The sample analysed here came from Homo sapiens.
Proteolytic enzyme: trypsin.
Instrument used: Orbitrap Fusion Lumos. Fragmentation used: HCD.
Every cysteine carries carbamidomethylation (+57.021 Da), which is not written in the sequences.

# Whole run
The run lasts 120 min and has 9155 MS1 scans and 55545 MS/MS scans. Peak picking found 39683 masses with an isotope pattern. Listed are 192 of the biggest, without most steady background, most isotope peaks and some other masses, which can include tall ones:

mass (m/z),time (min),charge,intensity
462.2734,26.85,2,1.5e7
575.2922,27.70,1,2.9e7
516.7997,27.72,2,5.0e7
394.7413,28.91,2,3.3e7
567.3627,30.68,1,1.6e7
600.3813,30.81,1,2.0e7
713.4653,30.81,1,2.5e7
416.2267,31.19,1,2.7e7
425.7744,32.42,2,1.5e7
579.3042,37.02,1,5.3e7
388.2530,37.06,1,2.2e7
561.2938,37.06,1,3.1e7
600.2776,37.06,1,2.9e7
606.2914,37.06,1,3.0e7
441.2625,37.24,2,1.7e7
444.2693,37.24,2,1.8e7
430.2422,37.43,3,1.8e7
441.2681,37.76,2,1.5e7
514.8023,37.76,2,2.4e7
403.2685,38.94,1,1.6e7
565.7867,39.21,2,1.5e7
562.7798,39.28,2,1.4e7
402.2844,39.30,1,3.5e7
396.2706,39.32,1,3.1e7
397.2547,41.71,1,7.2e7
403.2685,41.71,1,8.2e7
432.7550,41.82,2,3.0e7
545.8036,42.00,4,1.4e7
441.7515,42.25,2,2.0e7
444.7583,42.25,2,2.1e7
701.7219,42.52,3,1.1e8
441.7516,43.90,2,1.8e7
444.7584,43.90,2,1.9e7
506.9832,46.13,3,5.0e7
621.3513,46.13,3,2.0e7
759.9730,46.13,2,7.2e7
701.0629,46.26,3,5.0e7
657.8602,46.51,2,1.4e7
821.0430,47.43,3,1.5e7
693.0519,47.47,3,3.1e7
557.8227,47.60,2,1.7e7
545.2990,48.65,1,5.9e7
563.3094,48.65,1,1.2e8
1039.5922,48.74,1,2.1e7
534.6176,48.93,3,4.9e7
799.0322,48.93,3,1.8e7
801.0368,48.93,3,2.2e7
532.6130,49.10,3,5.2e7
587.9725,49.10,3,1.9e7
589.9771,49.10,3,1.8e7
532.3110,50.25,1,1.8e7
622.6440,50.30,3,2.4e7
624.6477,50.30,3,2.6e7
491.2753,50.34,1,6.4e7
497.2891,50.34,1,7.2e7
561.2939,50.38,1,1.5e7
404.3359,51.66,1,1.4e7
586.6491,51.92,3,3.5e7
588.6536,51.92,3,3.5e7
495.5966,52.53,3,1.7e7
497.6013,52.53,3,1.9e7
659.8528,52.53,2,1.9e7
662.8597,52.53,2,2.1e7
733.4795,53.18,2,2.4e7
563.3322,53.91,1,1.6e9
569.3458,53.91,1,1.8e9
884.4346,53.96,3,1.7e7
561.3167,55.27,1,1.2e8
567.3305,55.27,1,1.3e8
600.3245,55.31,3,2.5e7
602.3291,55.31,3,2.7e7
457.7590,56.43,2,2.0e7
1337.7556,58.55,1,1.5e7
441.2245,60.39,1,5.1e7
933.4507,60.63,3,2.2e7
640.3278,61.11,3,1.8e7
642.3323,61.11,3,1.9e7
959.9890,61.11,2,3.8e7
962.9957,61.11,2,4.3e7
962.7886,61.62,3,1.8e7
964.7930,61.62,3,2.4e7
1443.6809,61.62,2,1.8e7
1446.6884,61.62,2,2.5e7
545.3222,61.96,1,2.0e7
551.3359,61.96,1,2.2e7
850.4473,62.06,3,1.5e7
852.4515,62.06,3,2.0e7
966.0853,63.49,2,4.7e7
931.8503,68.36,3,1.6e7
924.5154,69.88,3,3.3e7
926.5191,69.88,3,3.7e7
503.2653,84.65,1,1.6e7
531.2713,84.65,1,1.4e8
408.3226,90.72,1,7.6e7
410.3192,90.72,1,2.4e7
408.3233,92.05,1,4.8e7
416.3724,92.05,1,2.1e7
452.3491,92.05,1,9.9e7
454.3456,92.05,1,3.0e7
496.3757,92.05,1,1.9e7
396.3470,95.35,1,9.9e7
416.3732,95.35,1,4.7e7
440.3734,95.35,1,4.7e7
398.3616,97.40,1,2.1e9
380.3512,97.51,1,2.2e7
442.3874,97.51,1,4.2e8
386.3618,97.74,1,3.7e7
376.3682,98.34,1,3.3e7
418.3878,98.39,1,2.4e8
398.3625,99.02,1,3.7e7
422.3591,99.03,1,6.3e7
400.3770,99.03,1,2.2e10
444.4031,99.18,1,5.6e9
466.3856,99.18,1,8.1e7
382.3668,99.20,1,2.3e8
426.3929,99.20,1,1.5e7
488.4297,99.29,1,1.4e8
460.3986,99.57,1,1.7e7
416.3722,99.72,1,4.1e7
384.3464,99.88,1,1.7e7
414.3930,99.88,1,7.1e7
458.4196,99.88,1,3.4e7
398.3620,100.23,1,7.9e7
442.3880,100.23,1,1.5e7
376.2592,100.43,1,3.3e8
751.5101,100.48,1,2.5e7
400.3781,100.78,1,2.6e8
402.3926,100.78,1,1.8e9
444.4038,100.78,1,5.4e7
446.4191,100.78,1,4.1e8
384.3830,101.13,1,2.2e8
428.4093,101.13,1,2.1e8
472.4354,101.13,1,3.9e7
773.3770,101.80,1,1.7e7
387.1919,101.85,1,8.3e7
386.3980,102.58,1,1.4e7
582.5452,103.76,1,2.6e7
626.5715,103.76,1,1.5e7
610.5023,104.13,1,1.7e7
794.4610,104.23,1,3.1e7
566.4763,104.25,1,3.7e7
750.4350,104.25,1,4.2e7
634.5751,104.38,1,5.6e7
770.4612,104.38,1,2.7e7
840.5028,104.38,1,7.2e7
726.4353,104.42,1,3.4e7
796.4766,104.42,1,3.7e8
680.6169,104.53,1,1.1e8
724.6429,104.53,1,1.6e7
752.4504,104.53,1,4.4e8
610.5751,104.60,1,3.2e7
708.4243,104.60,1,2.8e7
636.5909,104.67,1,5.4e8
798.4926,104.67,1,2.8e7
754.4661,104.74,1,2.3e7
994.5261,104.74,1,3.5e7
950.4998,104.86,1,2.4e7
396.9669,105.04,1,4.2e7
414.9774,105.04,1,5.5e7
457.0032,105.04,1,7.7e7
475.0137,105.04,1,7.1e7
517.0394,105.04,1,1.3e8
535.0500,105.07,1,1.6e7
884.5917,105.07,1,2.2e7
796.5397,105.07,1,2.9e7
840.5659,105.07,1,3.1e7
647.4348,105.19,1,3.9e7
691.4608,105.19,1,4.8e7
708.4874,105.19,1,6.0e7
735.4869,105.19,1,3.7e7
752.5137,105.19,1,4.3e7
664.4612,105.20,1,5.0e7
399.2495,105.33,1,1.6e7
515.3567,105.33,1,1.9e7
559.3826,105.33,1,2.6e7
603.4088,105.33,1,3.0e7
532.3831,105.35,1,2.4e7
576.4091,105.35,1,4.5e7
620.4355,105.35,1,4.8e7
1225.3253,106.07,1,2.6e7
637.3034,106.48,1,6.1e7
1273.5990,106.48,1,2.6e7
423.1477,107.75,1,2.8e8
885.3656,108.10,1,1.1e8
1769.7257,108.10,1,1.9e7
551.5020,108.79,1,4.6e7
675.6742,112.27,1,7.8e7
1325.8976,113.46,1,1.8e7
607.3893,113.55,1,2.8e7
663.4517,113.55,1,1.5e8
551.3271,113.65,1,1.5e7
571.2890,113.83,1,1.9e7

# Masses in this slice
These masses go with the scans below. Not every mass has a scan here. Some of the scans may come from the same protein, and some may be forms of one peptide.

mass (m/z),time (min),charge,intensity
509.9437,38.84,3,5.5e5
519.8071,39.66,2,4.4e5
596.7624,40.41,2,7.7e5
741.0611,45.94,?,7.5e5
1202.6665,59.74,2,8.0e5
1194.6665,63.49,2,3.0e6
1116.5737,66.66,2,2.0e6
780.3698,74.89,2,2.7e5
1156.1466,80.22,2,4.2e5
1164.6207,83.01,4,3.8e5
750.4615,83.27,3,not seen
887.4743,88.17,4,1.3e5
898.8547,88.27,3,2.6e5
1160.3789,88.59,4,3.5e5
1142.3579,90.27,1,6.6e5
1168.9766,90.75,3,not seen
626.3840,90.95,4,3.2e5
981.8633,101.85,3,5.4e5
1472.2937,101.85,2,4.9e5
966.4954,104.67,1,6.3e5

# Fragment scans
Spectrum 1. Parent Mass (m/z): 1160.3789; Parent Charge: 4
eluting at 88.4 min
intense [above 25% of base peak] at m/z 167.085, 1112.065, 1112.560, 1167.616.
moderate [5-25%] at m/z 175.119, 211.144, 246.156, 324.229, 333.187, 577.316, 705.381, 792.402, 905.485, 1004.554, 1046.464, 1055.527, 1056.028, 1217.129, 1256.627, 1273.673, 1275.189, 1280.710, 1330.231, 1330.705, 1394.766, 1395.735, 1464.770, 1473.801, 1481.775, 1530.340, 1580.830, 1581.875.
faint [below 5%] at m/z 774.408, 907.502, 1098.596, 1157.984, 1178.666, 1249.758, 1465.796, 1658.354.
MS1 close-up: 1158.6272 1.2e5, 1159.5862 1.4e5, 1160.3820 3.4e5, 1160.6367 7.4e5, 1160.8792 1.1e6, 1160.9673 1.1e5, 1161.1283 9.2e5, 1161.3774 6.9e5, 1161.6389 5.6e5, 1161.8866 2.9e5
Peptide: YRGQYNTYPIKLFYTSNIPIILQSALVSNLYVISQMLSAR
Conf.: 0.99
Next best: none found
From: Protein transport protein Sec61 subunit alpha isoform 1 (SEC61A1, P61619)
Labelled peaks:
mz,ion
175.12,y1+
211.14,int. PI
246.16,y2+
324.23,int. IPI
333.19,y3+
577.32,y5+
705.38,y6+
792.40,y7+
905.49,y8+
1004.55,y9+
1046.46,b8+
1055.53,b17++
1056.03,b17++ iso1
1112.07,b18++
1112.56,b18++ iso1
1167.62,y10+
1217.13,b20++
1256.63,b10+
1273.67,b21++
1280.71,y11+
1330.23,b22++
1394.77,y12+
1464.77,y13-NH3+
1481.78,y13+
1580.83,y14+

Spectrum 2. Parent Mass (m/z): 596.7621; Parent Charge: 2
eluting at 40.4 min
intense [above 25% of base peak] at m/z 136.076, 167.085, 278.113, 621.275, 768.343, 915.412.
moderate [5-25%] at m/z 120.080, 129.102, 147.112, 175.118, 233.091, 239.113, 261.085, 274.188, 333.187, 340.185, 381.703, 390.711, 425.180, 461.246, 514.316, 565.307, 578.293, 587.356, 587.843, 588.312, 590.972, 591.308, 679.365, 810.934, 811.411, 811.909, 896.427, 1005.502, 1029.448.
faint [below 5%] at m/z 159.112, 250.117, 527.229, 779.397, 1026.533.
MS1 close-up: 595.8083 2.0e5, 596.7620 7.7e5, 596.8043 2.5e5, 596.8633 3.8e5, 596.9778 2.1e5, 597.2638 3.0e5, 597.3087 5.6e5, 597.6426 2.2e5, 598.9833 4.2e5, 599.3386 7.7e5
Peptide: YNFFCQGTR
Conf.: 0.99
Next best: none found
From: Very long chain fatty acid elongase 5 (ELOVL5, Q9NYP7)
Labelled peaks:
mz,ion
120.08,imm F
136.08,imm Y
175.12,y1+
250.12,a2+
261.09,b2-NH3+
278.11,b2+
333.19,y3+
425.18,b3+
461.25,y4+
621.28,y5+
768.34,y6+
915.41,y7+
1029.45,y8+

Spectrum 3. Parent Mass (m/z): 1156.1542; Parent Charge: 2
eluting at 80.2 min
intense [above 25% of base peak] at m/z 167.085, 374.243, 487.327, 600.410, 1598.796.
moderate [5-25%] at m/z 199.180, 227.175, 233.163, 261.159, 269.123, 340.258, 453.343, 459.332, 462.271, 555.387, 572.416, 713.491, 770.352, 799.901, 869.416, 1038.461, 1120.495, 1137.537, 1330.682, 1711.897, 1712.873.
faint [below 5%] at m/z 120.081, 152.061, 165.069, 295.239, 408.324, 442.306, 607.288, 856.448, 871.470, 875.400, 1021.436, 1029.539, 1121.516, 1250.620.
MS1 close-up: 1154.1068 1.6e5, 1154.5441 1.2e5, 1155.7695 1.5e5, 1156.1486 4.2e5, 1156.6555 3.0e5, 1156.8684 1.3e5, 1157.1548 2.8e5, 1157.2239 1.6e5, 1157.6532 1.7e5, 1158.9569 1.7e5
Peptide: LLIFIIPGNPGFSAFYVPFAK
Conf.: 0.90
Next best: none found
From: Lipid droplet-associated hydrolase (LDAH, Q9H6V9)
Labelled peaks:
mz,ion
120.08,imm F
199.18,a2+
227.18,b2+
233.16,int. IF-CO
261.16,int. IF
269.12,int. PGN
340.26,b3+
374.24,int. LIF
459.33,a4+
462.27,y4+
487.33,b4+
572.42,a5+
600.41,b5+
607.29,int. PGFSAF
713.49,b6+
799.90,y15++
856.45,y16++
871.47,y7+
1029.54,y9+
1330.68,y12+
1598.80,y15+

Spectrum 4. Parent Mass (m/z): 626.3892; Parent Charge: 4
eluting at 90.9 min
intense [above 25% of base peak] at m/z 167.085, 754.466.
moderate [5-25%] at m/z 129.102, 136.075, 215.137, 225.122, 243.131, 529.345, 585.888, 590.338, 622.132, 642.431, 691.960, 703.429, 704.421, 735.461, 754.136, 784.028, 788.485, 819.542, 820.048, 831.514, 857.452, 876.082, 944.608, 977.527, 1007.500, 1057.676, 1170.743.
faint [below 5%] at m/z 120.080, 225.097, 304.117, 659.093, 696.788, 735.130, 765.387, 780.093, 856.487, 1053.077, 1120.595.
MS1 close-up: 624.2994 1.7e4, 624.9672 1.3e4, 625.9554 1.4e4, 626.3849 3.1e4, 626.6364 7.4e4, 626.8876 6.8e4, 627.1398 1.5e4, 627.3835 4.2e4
Peptide: [Formyl]-LTGDLSHLAAIVILLLKIWKTR
Conf.: 0.75
Next best: another sequence or form 0.25
From: ER lumen protein-retaining receptor 2 (KDELR2, P33947), if the peptide is right
Labelled peaks:
mz,ion
215.14,a2+
225.10,int. SH
225.12,b2-H2O+
243.13,b2+
529.35,y8++
585.89,y9++
590.34,y4+
622.13,precursor-NH3++++
642.43,y10++
659.09,y17+++
691.96,y11++
696.79,y18+++
703.43,y5+
735.13,y19+++
735.46,y19+++ iso1
754.14,y20+++
754.47,y20+++ iso1
784.03,y13++
819.54,y14++
820.05,y14++ iso1
831.51,y6+
876.08,y15++
944.61,y7+
1007.50,b10+
1057.68,y8+
1120.60,b11+

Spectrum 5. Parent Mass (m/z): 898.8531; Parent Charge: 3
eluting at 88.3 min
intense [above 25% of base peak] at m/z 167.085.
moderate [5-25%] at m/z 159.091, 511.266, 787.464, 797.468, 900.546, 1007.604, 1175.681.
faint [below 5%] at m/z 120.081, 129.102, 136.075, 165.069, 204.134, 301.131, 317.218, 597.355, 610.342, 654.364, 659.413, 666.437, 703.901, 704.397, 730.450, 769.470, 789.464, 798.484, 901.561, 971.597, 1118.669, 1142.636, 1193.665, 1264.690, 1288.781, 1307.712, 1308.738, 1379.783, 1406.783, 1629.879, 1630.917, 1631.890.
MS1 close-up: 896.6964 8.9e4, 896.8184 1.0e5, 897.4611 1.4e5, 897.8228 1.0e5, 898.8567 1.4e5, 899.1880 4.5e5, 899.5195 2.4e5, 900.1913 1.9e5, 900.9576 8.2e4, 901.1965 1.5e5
Peptide: VRPTVLMPLWNVLGFALGAGTALLGK
Conf.: 0.99
Next best: none found
From: NADPH-dependent 3-demethoxyubiquinone 3-hydroxylase, mitochondrial (COQ7, Q99807)
Labelled peaks:
mz,ion
120.08,b2-NH3++
129.10,y1-H2O+
159.09,imm W
204.13,y2+
301.13,int. WN
317.22,y3+
511.27,int. PLWN
597.36,b10++
654.36,b11++
659.41,y7+
666.44,b6+
703.90,b12++
704.40,b12++ iso1
730.45,y8+
769.47,y9-H2O+
787.46,y9+
797.47,b7+
900.55,y10+
971.60,y11+
1007.60,b9+
1118.67,y12+
1175.68,y13+
1193.67,b10+
1288.78,y14+
1307.71,b11+
1406.78,b12+

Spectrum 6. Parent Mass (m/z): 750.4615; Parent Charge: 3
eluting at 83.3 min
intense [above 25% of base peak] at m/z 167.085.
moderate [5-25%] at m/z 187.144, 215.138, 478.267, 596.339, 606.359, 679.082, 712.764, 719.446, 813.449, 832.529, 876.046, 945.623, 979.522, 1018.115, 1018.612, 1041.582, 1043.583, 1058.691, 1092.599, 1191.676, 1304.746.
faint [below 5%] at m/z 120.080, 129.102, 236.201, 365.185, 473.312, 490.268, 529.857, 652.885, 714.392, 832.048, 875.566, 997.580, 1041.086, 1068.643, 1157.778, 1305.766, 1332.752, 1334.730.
Peptide: LTGDLSHLAAIVILLLKIW[Dioxidation]K
Conf.: 0.90
Next best: none found
From: ER lumen protein-retaining receptor 2 (KDELR2, P33947)
Labelled peaks:
mz,ion
129.10,y1-H2O+
187.14,a2+
215.14,b2+
365.19,y2+
473.31,y7++
478.27,y3+
490.27,b10++
529.86,y8++
596.34,b12++
606.36,y4+
652.89,b13++
679.08,y18+++
712.76,y19+++
719.45,y5+
832.05,y14++
832.53,y6+
875.57,y15++
945.62,y7+
979.52,b10+
1018.12,y18++
1018.61,y18++ iso1
1058.69,y8+
1068.64,y19++
1092.60,b11+
1157.78,y9+
1191.68,b12+
1304.75,b13+

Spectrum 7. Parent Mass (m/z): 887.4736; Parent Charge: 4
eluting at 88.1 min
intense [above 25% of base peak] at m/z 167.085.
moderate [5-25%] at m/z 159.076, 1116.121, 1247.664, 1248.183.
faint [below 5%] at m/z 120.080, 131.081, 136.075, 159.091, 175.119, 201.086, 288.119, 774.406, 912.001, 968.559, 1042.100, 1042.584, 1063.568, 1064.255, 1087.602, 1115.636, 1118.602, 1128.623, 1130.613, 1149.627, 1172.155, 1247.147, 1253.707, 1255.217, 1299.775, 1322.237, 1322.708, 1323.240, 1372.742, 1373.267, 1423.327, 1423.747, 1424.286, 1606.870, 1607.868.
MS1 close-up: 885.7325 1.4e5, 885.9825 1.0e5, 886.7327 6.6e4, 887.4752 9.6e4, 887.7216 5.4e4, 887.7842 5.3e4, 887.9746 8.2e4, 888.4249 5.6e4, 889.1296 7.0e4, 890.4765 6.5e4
Peptide: TGEAETITTHYLFFLGLYRALYLVNWIWR
Conf.: 0.90
Next best: none found
From: ER lumen protein-retaining receptor 2 (KDELR2, P33947)
Labelled peaks:
mz,ion
120.08,imm F
131.08,a2+
136.08,imm Y
159.08,b2+
159.09,imm W
175.12,y1+
288.12,b3+
774.41,y5+
912.00,y14++
968.56,y15++
1042.10,y16++
1063.57,y25+++
1115.64,y17++
1149.63,y8+
1172.16,y18++
1253.71,y19++
1322.24,y20++
1372.74,y21++

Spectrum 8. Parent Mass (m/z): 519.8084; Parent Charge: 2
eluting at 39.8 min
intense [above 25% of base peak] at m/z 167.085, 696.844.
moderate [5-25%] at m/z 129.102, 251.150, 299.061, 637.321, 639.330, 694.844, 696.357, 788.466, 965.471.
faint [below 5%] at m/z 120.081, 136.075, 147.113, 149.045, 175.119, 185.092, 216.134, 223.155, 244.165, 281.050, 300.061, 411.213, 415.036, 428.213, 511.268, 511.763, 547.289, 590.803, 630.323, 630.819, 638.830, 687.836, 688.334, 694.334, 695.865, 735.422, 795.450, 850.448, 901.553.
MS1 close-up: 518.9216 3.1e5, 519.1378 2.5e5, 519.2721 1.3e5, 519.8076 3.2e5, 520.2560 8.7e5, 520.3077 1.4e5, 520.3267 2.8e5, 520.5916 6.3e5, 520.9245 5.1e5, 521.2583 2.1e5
Peptide: HLAVLNFPK
Conf.: 0.90
Next best: none found
From: Origin recognition complex subunit 5 (ORC5, O43913)
Labelled peaks:
mz,ion
120.08,imm F
129.10,y1-H2O+
147.11,y1+
223.16,a2+
244.17,y2+
251.15,b2+
788.47,y7+
795.45,b7+
901.55,y8+

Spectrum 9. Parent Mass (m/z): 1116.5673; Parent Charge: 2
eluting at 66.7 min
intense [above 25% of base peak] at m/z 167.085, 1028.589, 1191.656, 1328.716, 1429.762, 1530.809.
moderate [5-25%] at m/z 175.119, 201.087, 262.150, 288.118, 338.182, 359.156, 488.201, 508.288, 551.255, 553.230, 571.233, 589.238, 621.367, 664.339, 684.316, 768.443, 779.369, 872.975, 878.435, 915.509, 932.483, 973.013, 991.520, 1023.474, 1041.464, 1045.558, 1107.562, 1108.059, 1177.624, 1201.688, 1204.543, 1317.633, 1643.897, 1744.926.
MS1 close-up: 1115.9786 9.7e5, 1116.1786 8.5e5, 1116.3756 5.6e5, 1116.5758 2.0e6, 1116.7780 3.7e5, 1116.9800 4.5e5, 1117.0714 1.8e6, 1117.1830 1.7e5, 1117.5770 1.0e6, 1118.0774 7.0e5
Peptide: TGEAETITTHYLFFLGLYR
Conf.: 0.99
Next best: none found
From: ER lumen protein-retaining receptor 2 (KDELR2, P33947) (or a close relative)
Labelled peaks:
mz,ion
175.12,y1+
201.09,int. EA
288.12,b3+
338.18,y2+
359.16,b4+
488.20,b5+
508.29,y4+
571.23,b6-H2O+
621.37,y5+
684.32,b7-H2O+
768.44,y6+
872.98,y14++
915.51,y7+
973.01,y16++
1023.47,b10-H2O+
1028.59,y8+
1107.56,precursor-H2O++
1108.06,precursor-NH3++
1191.66,y9+
1204.54,b11+
1317.63,b12+
1328.72,y10+
1429.76,y11+
1530.81,y12+
1643.90,y13+
1744.93,y14+

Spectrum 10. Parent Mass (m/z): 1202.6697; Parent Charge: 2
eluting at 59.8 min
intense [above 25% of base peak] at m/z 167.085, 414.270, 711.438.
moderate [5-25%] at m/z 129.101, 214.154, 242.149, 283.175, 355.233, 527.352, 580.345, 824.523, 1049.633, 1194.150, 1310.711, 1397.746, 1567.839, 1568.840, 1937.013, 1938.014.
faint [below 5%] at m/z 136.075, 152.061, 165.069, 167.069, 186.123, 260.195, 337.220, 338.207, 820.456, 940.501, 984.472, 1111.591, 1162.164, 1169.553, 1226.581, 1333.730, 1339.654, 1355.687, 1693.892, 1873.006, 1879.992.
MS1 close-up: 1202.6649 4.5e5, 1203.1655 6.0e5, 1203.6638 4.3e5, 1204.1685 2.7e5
Peptide: QILLGPNTGLSGGM[Oxidation]PGALPSLPGKI
Conf.: 0.99
Next best: none found
From: Mitochondrial import receptor subunit TOM22 homolog (TOMM22, Q9NS69)
Labelled peaks:
mz,ion
186.12,int. GK
214.15,a2+
242.15,b2+
260.20,y2+
283.18,int. PGK
337.22,b3-H2O+
338.21,b3-NH3+
355.23,b3+
414.27,y4+
527.35,y5+
580.35,int. PSLPGK
711.44,y7+
820.46,b8-NH3+
824.52,y8+
940.50,y20++
1049.63,y11+
1194.15,precursor-NH3++
1310.71,y14+
1355.69,b14+
1397.75,y15+
1567.84,y17+
1568.84,y17+ iso1
1693.89,b18+
1873.01,y21-CH4SO+
1879.99,y20+
1937.01,y21+
1938.01,y21+ iso1

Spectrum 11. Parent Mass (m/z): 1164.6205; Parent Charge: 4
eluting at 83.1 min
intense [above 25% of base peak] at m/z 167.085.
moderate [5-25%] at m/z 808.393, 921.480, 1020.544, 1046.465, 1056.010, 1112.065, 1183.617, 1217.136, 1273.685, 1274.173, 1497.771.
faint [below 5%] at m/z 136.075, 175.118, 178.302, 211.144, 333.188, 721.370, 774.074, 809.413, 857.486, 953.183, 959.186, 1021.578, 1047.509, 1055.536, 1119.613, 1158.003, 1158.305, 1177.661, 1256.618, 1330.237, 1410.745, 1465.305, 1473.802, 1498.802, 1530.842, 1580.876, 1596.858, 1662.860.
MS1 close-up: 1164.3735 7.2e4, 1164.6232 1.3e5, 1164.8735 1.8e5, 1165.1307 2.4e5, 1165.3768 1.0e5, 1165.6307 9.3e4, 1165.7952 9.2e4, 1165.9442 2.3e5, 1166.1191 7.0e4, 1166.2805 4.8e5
Peptide: YRGQYNTYPIKLFYTSNIPIILQSALVSNLYVISQM[Oxidation]LSAR picked at isotope +1
Conf.: 0.75
Next best: YRGQYNTYPIKLFYTSNIPIILQ[Deamidated]SALVSNLYVISQM[Oxidation]LSAR 0.10
From: Protein transport protein Sec61 subunit alpha isoform 1 (SEC61A1, P61619)
Labelled peaks under the best match:
mz,ion
136.08,imm Y
175.12,y1+
333.19,y3+
721.37,y6+
774.07,b19+++
808.39,y7+
857.49,y8-CH4SO+
921.48,y8+
1020.54,y9+
1046.47,b8+
1055.54,b17++
1112.07,b18++
1119.61,y10-CH4SO+
1183.62,y10+
1217.14,b20++
1256.62,b10+
1273.69,b21++
1330.24,b22++
1410.75,y12+
1497.77,b12+
1596.86,y14+

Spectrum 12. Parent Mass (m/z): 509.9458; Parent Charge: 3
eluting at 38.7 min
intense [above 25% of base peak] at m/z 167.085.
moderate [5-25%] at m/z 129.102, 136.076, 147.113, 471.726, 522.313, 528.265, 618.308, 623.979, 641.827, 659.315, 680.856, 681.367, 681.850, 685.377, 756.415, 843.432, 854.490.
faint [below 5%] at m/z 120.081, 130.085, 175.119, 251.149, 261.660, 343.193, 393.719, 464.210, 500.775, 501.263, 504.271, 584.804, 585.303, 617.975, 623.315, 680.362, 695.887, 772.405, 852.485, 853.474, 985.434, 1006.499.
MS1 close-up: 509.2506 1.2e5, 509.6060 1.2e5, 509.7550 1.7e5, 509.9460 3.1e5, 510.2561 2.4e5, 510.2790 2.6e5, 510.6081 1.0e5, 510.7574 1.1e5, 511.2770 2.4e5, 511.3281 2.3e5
Peptide: HLREYQDLLNVK
Conf.: 0.85
Next best: another sequence or form 0.15
From: Vimentin (VIM, P08670) (or a close relative)
Labelled peaks:
mz,ion
129.10,y1-H2O+
130.09,y1-NH3+
136.08,imm Y
147.11,y1+
251.15,b2+
343.19,y3-NH3+
471.73,b7++
504.27,precursor-NH3+++
528.27,b8++
584.80,b9++
585.30,b9++ iso1
641.83,b10++
695.89,y11++

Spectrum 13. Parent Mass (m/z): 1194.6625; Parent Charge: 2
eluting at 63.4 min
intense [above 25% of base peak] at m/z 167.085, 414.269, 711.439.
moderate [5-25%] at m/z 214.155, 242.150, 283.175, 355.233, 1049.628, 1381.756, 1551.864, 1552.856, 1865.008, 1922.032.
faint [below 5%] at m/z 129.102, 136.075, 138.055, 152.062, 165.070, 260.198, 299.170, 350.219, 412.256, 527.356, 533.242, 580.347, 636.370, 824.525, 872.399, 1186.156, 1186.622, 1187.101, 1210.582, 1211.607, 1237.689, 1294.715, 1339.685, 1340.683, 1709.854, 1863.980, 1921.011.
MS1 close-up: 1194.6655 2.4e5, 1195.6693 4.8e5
Compared with scan 10, this peptide measures about 16.01 Da lighter. Recurring here: that scan's b2+, b3+, y2+, y4+, y5+, y7+, y8+ and y11+. Shifted by that mass: scan 10's b14+ to 1339.69, y14+ to 1294.72, y15+ to 1381.76, y20+ to 1863.98, y21+ to 1921.01.
Peptide: QILLGPNTGLSGGMPGALPSLPGKI
Conf.: 0.99
Next best: none found
From: Mitochondrial import receptor subunit TOM22 homolog (TOMM22, Q9NS69)
Labelled peaks:
mz,ion
214.16,a2+
242.15,b2+
260.20,y2+
283.18,int. PGK
355.23,b3+
414.27,y4+
527.36,y5+
580.35,int. PSLPGK
711.44,y7+
824.53,y8+
1049.63,y11+
1186.16,precursor-NH3++
1237.69,y13+
1294.72,y14+
1339.69,b14+
1340.68,b14+ iso1
1381.76,y15+
1551.86,y17+
1552.86,y17+ iso1
1863.98,y20+
1921.01,y21+

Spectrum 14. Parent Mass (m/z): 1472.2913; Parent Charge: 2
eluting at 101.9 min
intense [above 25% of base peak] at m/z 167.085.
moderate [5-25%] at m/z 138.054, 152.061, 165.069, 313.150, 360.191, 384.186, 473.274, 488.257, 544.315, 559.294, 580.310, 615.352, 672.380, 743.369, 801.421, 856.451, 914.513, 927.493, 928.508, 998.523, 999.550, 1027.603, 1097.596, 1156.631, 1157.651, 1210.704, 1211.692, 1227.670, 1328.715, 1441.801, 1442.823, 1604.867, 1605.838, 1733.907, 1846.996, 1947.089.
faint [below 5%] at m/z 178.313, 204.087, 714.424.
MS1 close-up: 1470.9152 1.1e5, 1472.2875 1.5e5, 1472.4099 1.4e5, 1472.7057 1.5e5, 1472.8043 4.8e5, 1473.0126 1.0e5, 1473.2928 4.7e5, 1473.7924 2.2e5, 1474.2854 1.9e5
Peptide: [Formyl]-VGAGAPVYLAAVLEYLTAEILELAGNAAR
Conf.: 0.90
Next best: none found
From: Histone H2A type 1-H (H2AC12, Q96KK5) (or a close relative)
Labelled peaks:
mz,ion
313.15,b4+
360.19,int. PVY
384.19,b5+
473.27,int. PVYL
488.26,y5+
544.32,int. PVYLA
559.29,y6+
580.31,b7+
615.35,int. PVYLAA
672.38,y7+
743.37,b8+
801.42,y8+
856.45,b9+
914.51,y9+
927.49,b10+
998.52,b11+
1027.60,y10+
1097.60,b12+
1156.63,y11+
1227.67,y12+
1328.72,y13+
1441.80,y14+
1604.87,y15+
1733.91,y16+
1847.00,y17+

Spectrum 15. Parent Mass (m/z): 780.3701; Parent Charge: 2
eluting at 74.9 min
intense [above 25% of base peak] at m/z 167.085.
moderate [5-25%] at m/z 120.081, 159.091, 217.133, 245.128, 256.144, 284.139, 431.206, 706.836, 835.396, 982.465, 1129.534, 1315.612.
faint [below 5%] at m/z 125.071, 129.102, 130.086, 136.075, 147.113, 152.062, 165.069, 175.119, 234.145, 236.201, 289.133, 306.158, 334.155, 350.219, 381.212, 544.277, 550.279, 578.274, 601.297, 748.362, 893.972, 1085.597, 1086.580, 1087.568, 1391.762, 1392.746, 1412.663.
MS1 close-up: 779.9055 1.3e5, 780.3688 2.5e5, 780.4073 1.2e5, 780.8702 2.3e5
Peptide: FPWFFSFGYFSK
Conf.: 0.99
Next best: none found
From: Saccharopine dehydrogenase-like oxidoreductase (SCCPDH, Q8NBX0)
Labelled peaks:
mz,ion
120.08,imm F
129.10,y1-H2O+
130.09,y1-NH3+
136.08,imm Y
147.11,y1+
159.09,imm W
217.13,a2+
234.15,y2+
245.13,b2+
256.14,int. PW-CO
284.14,int. PW
306.16,int. WF-CO
334.16,int. WF
381.21,y3+
431.21,b3+
544.28,y4+
550.28,a4+
578.27,b4+
601.30,y5+
706.84,y11++
748.36,y6+
835.40,y7+
982.47,y8+
1129.53,y9+
1315.61,y10+
1412.66,y11+

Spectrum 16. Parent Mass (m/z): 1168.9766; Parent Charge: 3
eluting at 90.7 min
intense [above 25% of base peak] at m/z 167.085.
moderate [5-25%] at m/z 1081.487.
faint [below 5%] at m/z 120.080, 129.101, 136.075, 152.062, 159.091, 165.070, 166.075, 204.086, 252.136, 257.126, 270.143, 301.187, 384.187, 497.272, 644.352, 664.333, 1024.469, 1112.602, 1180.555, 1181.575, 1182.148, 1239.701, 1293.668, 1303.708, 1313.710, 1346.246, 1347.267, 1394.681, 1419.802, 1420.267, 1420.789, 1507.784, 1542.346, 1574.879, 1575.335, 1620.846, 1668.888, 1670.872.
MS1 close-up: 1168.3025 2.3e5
Peptide: VAPTANIFSQITSLVTLQLLTLVGHDDQLDGPK
Conf.: 0.90
Next best: none found
From: Origin recognition complex subunit 5 (ORC5, O43913)
Labelled peaks:
mz,ion
120.08,imm F
129.10,y1-H2O+
301.19,y3+
1024.47,y9+
1081.49,y10+
1180.56,y11+
1182.15,y22++
1293.67,y12+
1346.25,y25++
1394.68,y13+
1507.78,y14+
1620.85,y15+
1670.87,b32-H2O++

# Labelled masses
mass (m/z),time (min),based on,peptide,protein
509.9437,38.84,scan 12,HLREYQDLLNVK,VIM (or a close relative)
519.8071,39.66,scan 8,HLAVLNFPK,ORC5
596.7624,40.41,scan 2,YNFFCQGTR,ELOVL5
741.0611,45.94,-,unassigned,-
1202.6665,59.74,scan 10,QILLGPNTGLSGGM[Oxidation]PGALPSLPGKI,TOMM22
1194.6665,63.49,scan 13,QILLGPNTGLSGGMPGALPSLPGKI,TOMM22
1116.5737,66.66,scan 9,TGEAETITTHYLFFLGLYR,KDELR2 (or a close relative)
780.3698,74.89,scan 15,FPWFFSFGYFSK,SCCPDH
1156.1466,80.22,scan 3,LLIFIIPGNPGFSAFYVPFAK,LDAH
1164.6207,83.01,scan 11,YRGQYNTYPIKLFYTSNIPIILQSALVSNLYVISQM[Oxidation]LSAR picked at isotope +1 (uncertain),SEC61A1
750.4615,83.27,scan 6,LTGDLSHLAAIVILLLKIW[Dioxidation]K,KDELR2
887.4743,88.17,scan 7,TGEAETITTHYLFFLGLYRALYLVNWIWR,KDELR2
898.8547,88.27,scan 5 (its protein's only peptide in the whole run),VRPTVLMPLWNVLGFALGAGTALLGK,COQ7 (rests on one peptide)
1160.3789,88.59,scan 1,YRGQYNTYPIKLFYTSNIPIILQSALVSNLYVISQMLSAR,SEC61A1
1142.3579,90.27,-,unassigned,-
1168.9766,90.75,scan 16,VAPTANIFSQITSLVTLQLLTLVGHDDQLDGPK,ORC5
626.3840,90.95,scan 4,[Formyl]-LTGDLSHLAAIVILLLKIWKTR (uncertain),"KDELR2, if the peptide is right"
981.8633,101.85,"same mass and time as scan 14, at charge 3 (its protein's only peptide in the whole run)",[Formyl]-VGAGAPVYLAAVLEYLTAEILELAGNAAR,H2AC12 (or a close relative) (rests on one peptide)
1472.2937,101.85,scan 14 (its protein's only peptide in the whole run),[Formyl]-VGAGAPVYLAAVLEYLTAEILELAGNAAR,H2AC12 (or a close relative) (rests on one peptide)
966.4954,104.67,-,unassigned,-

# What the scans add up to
- Scans 6, 7 and 9: 3 peptides of ER lumen protein-retaining receptor 2 (KDELR2, P33947). These scans cover residues 6-25 and 141-169 of its 212 residues. 1 of the peptides could also come from a close relative. Scan 4 may belong here too.
- Scans 8 and 16: 2 peptides of Origin recognition complex subunit 5 (ORC5, O43913). These scans cover residues 227-235 and 374-406 of its 435 residues.